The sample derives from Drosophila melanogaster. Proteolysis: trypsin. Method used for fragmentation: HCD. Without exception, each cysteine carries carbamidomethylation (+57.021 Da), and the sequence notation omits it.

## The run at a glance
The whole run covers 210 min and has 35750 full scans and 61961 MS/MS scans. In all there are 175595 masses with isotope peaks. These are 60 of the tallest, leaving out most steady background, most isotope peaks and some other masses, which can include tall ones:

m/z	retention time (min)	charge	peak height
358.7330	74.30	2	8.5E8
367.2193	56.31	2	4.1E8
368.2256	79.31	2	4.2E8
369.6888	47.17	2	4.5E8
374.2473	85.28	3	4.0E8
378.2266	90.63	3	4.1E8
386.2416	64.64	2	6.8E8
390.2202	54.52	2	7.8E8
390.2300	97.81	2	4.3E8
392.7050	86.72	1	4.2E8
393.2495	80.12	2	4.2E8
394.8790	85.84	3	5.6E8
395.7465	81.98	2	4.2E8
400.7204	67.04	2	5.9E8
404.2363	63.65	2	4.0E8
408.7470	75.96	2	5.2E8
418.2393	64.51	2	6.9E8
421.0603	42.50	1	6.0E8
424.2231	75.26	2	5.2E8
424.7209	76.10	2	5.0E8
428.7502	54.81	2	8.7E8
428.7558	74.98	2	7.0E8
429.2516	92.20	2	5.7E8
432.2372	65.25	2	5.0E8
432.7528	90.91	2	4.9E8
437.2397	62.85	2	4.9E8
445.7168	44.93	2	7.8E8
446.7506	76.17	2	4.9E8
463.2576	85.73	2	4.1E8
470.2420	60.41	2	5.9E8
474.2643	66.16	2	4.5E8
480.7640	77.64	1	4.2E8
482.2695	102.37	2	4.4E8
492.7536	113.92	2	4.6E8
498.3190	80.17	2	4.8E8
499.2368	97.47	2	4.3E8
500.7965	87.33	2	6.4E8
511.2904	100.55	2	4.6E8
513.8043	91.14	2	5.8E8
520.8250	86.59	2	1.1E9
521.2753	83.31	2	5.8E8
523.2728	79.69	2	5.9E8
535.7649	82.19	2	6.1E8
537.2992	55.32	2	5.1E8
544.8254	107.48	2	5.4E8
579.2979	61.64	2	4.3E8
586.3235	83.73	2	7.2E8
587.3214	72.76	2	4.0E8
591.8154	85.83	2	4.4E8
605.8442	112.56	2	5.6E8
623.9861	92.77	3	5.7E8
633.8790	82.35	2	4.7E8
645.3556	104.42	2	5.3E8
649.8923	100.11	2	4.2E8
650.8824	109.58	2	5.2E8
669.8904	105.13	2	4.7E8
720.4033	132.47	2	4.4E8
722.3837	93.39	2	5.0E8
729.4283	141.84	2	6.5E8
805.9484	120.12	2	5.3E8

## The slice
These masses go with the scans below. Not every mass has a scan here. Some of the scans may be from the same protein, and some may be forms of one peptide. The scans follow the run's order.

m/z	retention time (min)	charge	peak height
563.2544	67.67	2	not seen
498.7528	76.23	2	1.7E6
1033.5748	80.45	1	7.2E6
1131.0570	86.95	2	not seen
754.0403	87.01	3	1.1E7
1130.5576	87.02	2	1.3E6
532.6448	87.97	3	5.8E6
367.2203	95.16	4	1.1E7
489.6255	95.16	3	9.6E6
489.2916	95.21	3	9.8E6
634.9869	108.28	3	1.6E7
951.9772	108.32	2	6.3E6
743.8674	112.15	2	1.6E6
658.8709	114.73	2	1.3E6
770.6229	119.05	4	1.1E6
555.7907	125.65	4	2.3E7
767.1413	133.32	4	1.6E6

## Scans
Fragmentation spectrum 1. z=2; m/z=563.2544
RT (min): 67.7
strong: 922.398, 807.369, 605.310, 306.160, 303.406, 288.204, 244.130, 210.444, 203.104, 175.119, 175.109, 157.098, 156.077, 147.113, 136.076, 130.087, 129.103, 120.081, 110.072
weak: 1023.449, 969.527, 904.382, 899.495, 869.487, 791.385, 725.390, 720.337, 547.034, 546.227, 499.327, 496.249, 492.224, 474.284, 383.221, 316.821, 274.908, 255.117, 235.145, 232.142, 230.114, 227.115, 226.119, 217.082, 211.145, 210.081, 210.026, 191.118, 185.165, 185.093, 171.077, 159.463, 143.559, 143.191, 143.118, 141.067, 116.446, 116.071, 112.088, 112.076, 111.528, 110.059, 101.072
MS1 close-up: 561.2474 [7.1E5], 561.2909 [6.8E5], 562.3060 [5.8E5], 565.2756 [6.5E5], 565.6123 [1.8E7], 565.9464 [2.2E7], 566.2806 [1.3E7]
Proposed sequence: TTDSDLADMR via the M+1 peak
Confidence: 0.99
Alternatives: nothing close
Identified fragments:
mz,ion
112.088,immonium R-NH3
175.109,a2
175.119,y1
185.093,b2-H2O
203.104,b2
306.160,y2
492.224,y4
605.310,y5
720.337,y6
807.369,y7
904.382,y8-H2O
922.398,y8
1023.449,y9

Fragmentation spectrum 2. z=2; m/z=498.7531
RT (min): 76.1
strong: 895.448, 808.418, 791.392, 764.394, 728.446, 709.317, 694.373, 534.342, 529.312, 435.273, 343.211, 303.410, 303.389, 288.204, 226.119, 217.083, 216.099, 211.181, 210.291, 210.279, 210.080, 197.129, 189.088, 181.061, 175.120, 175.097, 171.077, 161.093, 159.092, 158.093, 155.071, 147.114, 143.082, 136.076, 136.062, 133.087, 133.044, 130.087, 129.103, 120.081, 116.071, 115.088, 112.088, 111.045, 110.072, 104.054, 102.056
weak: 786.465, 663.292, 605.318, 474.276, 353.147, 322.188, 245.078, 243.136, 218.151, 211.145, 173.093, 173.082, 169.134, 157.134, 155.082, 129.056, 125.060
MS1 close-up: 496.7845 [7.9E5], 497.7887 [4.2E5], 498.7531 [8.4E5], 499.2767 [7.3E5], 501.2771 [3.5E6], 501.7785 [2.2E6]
Proposed sequence: TSNCVFLR
Confidence: 0.99
Alternatives: nothing close
Identified fragments:
mz,ion
112.088,immonium R-NH3
120.081,immonium F
133.044,immonium C(cam)
158.093,y1-NH3
161.093,a2
171.077,b2-H2O
175.120,y1
189.088,b2
288.204,y2
435.273,y3
534.342,y4
694.373,y5
791.392,y6-NH3
808.418,y6
895.448,y7

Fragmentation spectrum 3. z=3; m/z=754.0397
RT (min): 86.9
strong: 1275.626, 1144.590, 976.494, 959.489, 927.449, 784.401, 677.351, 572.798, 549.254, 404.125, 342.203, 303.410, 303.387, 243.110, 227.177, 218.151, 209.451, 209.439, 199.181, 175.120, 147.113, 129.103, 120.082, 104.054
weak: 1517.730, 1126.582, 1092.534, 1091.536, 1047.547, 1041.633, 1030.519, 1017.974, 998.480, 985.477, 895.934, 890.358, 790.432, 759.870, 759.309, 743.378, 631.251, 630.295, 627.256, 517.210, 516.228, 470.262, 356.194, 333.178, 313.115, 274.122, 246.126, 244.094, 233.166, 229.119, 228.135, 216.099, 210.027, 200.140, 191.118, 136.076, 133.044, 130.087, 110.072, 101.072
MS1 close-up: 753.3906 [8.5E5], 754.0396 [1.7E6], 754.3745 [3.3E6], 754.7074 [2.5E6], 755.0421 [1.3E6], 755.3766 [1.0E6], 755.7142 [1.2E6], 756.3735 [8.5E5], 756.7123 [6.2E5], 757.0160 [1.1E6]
Proposed sequence: IIDQCLNQMPAGEIKTDDAK
Confidence: 0.99
Alternatives: nothing close
Identified fragments:
mz,ion
101.072,immonium Q
104.054,immonium M
129.103,y1-H2O
130.087,y1-NH3
133.044,immonium C(cam)
147.113,y1
199.181,a2
200.140,y2-H2O
216.099,int DQ-CO
218.151,y2
227.177,b2
228.135,int LN
229.119,int ID
243.110,int NQ
244.094,int DQ
246.126,int CL-CO
274.122,int CL
333.178,y3
342.203,b3
356.194,int LNQ
404.125,int DQC
470.262,b4
516.228,int QCLN
517.210,int IDQC
549.254,y5
572.798,y11(2+)
630.295,b5
677.351,y6
743.378,b6
790.432,y7
895.934,y16(2+)
976.494,y9
985.477,b8
1126.582,y11-H2O
1144.590,y11
1275.626,y12
1517.730,y14

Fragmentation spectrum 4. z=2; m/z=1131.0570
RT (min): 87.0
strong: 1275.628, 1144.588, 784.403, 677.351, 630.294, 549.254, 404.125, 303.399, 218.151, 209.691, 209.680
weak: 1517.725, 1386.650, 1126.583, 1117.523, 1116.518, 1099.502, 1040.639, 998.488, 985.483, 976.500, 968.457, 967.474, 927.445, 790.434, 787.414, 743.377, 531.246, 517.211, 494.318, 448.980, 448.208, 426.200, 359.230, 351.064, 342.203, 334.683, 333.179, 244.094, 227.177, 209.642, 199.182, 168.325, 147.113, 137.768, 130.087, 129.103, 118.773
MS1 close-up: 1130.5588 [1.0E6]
Proposed sequence: IIDQCLNQMPAGEIKTDDAK via the M+1 peak
Confidence: 0.99
Alternatives: nothing close
Identified fragments:
mz,ion
129.103,y1-H2O
130.087,y1-NH3
147.113,y1
199.182,a2
218.151,y2
227.177,b2
244.094,int DQ
333.179,y3
342.203,b3
404.125,int DQC
448.208,y4
517.211,int IDQC
531.246,y5-H2O
549.254,y5
630.294,b5
677.351,y6
743.377,b6
790.434,y7
967.474,b8-H2O
968.457,b8-NH3
976.500,y9
985.483,b8
1099.502,b9-NH3
1116.518,b9
1117.523,b9 iso1
1126.583,y11-H2O
1144.588,y11
1275.628,y12
1517.725,y14

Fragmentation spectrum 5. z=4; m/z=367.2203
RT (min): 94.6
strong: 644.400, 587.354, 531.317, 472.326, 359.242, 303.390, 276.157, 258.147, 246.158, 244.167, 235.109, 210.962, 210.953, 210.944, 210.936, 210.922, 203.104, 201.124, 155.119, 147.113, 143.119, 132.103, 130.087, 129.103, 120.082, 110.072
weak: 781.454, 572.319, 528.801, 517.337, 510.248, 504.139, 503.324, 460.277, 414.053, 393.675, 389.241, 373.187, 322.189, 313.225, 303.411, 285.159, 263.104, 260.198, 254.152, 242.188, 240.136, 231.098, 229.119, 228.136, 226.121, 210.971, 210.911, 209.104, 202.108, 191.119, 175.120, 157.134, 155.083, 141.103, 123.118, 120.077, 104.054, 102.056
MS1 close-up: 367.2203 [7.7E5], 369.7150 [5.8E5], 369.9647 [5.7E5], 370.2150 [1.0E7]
Proposed sequence: IKAPGFAHLAALEK
Confidence: 0.99
Alternatives: nothing close
Identified fragments:
mz,ion
102.056,immonium E
110.072,immonium H
120.082,immonium F
129.103,y1-H2O
130.087,y1-NH3
147.113,y1
226.121,int APG
242.188,b2
258.147,y2-H2O
276.157,y2
313.225,b3
322.189,int AHL
373.187,int APGF
389.241,y3
460.277,y4
510.248,int PGFAH
528.801,y10(2+)
531.317,y5
644.400,y6
781.454,y7

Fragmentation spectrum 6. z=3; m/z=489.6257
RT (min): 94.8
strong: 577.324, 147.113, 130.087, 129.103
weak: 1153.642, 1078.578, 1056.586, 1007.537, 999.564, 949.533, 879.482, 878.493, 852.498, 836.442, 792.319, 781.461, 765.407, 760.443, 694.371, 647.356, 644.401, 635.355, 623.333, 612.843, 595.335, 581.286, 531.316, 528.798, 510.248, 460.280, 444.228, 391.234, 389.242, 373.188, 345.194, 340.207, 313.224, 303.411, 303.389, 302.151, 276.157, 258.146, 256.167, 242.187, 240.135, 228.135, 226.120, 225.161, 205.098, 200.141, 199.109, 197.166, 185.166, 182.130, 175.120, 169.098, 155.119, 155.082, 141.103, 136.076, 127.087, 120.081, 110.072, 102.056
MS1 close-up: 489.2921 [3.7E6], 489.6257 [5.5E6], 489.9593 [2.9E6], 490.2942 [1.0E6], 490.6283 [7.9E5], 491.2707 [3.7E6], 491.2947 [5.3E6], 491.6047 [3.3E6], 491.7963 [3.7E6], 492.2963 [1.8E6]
Proposed sequence: IKAPGFAHLAALEK via the M+1 peak
Confidence: 0.99
Alternatives: nothing close
Identified fragments:
mz,ion
102.056,immonium E
110.072,immonium H
120.081,immonium F
127.087,int PG-CO
129.103,y1-H2O
130.087,y1-NH3
141.103,int AP-CO
147.113,y1
155.082,int PG
169.098,int AP
200.141,int KA
205.098,int GF
225.161,b2-NH3
226.120,int APG
242.187,b2
256.167,int LAA
258.146,y2-H2O
276.157,y2
302.151,int PGF
313.224,b3
373.188,int APGF
389.242,y3
391.234,y7(2+)
460.280,y4
510.248,int PGFAH
528.798,y10(2+)
531.316,y5
577.324,y11(2+)
612.843,y12(2+)
623.333,int PGFAHL
644.401,y6
781.461,y7
852.498,y8
999.564,y9
1056.586,y10
1153.642,y11

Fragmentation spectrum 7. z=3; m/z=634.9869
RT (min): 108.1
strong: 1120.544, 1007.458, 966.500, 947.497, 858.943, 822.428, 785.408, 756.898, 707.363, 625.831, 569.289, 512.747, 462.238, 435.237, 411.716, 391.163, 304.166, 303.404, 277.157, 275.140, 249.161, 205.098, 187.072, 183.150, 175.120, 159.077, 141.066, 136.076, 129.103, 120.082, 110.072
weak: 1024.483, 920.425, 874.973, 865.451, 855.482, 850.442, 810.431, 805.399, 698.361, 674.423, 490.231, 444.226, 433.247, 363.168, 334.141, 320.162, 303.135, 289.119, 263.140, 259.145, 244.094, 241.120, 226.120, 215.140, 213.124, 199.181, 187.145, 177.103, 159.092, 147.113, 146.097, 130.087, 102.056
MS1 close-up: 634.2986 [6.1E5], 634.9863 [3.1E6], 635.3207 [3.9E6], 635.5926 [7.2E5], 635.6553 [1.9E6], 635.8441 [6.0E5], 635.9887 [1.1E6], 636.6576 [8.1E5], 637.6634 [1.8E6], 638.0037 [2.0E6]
Proposed sequence: GEFGVYLISDGSSRPYR
Confidence: 0.99
Alternatives: nothing close
Identified fragments:
mz,ion
102.056,immonium E
120.082,immonium F
136.076,immonium Y
159.077,a2
175.120,y1
177.103,int FG-CO
187.072,b2
205.098,int FG
249.161,int YL-CO
263.140,int VY
277.157,int YL
304.166,int FGV
320.162,int GVY
334.141,b3
363.168,a4
391.163,b4
411.716,y7(2+)
433.247,int GVYL
435.237,y3
462.238,a5
490.231,b5
512.747,y9(2+)
569.289,y10(2+)
625.831,y11(2+)
698.361,y12-H2O(2+)
707.363,y12(2+)
756.898,y13(2+)
785.408,y14(2+)
805.399,y7-NH3
822.428,y7
858.943,y15(2+)
920.425,y8-NH3
966.500,b9
1007.458,y9-NH3
1024.483,y9
1120.544,b11-H2O

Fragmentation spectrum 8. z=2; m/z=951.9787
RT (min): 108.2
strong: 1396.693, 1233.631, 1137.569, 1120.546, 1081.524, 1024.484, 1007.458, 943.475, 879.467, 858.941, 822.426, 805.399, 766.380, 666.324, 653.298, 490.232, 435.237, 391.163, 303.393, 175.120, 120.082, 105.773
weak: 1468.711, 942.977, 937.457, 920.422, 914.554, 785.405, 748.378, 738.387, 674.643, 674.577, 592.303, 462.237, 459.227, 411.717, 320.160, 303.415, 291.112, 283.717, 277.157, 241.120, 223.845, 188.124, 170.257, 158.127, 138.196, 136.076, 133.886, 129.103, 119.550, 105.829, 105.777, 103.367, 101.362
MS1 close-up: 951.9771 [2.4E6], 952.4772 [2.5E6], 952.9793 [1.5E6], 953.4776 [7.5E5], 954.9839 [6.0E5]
Same neutral mass as scan 7, in a different charge state and at about the same time. Recurring here: scan 7's b4, b5, y1, y3, y7, y9, y14(2+) and y15(2+).
Proposed sequence: GEFGVYLISDGSSRPYR
Confidence: 0.99
Alternatives: nothing close
Identified fragments:
mz,ion
120.082,immonium F
136.076,immonium Y
175.120,y1
277.157,int YL
320.160,int GVY
391.163,b4
435.237,y3
462.237,a5
490.232,b5
653.298,b6
738.387,a7
766.380,b7
785.405,y14(2+)
805.399,y7-NH3
822.426,y7
858.941,y15(2+)
879.467,b8
920.422,y8-NH3
937.457,y8
942.977,p-H2O(2+)
943.475,p-H2O(2+) iso1
1007.458,y9-NH3
1024.484,y9
1081.524,b10
1137.569,y10
1233.631,y11-NH3
1396.693,y12-NH3
1468.711,b14

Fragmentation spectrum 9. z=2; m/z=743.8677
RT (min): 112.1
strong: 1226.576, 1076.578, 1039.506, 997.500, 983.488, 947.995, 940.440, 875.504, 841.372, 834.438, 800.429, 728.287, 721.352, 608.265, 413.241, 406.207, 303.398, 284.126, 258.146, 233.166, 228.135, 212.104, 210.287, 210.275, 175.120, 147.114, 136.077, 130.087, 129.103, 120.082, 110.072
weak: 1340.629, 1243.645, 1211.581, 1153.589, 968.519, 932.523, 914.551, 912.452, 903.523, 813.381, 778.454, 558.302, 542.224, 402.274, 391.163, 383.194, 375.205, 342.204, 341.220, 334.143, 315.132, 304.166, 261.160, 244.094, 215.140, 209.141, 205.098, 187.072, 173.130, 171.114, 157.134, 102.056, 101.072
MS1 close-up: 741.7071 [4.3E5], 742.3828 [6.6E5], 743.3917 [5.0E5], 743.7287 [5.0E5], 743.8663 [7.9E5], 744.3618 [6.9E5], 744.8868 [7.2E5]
Relative to scan 7, the neutral mass is about 416.22 Da lighter. Recurring here: that scan's b2, b3, b4 and y1. Shifted by that mass: scan 7's y7 to 406.207 (y4 here), y9 to 608.265 (y6 here).
Proposed sequence: GEFGVYLISDGSSR
Confidence: 0.99
Alternatives: nothing close
Identified fragments:
mz,ion
102.056,immonium E
120.082,immonium F
136.077,immonium Y
175.120,y1
187.072,b2
304.166,int FGV
334.143,b3
391.163,b4
406.207,y4
608.265,y6
721.352,y7
834.438,y8
997.500,y9
1153.589,y11

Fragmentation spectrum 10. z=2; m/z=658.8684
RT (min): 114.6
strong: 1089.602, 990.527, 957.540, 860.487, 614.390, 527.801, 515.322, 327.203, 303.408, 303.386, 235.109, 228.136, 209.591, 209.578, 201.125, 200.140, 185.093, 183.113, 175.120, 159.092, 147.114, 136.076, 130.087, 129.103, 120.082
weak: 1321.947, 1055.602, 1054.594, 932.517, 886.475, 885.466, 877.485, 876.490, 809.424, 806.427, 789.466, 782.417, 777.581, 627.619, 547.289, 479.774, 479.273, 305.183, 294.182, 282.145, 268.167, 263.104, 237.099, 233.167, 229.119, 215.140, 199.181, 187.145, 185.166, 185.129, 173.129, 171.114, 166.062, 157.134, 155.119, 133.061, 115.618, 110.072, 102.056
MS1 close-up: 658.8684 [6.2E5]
Proposed sequence: NLVNFDVPIGTK
Confidence: 0.99
Alternatives: nothing close
Identified fragments:
mz,ion
120.082,immonium F
129.103,y1-H2O
130.087,y1-NH3
147.114,y1
200.140,a2
228.136,b2
268.167,int PIG
305.183,y3
327.203,b3
515.322,y5
614.390,y6
876.490,y8
990.527,y9
1089.602,y10

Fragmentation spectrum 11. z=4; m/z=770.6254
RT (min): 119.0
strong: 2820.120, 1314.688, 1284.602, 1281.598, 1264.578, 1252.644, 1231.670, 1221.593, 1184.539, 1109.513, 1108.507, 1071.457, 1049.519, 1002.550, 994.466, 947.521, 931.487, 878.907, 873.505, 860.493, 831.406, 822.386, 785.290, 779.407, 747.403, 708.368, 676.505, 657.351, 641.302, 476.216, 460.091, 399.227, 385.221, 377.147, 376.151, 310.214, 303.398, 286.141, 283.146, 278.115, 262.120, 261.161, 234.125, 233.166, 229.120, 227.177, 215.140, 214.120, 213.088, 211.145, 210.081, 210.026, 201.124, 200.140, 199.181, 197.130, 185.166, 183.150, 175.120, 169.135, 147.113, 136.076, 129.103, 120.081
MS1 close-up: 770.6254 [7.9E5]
Proposed sequence: KQQPYDAYNLVNFDVPIGTKGDCYDR via the M+3 peak
Confidence: 0.90
Alternatives: nothing close
Identified fragments:
mz,ion
120.081,immonium F
136.076,immonium Y
175.120,y1
310.214,int VPI
376.151,int PYD
377.147,int NFD
385.221,b3
476.216,int VNFD
641.302,y11(2+)
785.290,y6
831.406,b7
878.907,y15(2+)
994.466,b8
1071.457,y9
1108.507,b9
1109.513,b9 iso1
1184.539,y10
1221.593,b10
1264.578,y11-NH3
1281.598,y11

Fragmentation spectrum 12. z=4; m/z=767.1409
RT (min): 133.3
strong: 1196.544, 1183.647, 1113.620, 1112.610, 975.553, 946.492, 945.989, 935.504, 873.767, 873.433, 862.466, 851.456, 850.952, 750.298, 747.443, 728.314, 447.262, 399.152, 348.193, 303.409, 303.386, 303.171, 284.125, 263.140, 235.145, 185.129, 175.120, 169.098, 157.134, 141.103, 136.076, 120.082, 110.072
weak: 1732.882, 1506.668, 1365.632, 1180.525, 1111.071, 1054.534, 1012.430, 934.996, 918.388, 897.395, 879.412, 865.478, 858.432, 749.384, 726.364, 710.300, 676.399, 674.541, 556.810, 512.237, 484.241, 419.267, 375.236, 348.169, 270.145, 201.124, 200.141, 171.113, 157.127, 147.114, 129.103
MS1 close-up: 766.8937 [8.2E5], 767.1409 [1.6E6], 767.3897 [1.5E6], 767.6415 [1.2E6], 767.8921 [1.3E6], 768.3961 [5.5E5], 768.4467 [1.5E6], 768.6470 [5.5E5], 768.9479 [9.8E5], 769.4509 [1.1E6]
Proposed sequence: unidentified

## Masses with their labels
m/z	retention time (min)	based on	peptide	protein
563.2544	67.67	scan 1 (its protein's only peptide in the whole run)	TTDSDLADMR via the M+1 peak	Bifunctional purine biosynthesis protein ATIC (Q9VC18) (rests on one peptide)
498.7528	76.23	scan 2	TSNCVFLR	AT22563p2 (A1ZAD7)
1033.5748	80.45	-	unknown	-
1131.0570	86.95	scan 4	IIDQCLNQMPAGEIKTDDAK via the M+1 peak	ND-49
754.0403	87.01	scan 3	IIDQCLNQMPAGEIKTDDAK	ND-49
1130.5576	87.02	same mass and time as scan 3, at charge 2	IIDQCLNQMPAGEIKTDDAK	ND-49
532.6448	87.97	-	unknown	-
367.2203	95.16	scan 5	IKAPGFAHLAALEK	ND-49
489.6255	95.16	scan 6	IKAPGFAHLAALEK via the M+1 peak	ND-49
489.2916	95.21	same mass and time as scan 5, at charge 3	IKAPGFAHLAALEK	ND-49
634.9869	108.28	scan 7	GEFGVYLISDGSSRPYR	ND-49
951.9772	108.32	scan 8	GEFGVYLISDGSSRPYR	ND-49
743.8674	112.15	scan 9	GEFGVYLISDGSSR	ND-49
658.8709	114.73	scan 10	NLVNFDVPIGTK	ND-49
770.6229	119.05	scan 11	KQQPYDAYNLVNFDVPIGTKGDCYDR via the M+3 peak	ND-49
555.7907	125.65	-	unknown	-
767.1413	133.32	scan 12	unknown	-

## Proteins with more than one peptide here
- Scans 3, 4, 5, 6, 7, 8, 9, 10 and 11: 6 peptides of Complex I-49kD (ND-49, Q9V4E0). These scans cover residues 309-334, 348-367, 410-426 and 429-442 of its 468 residues.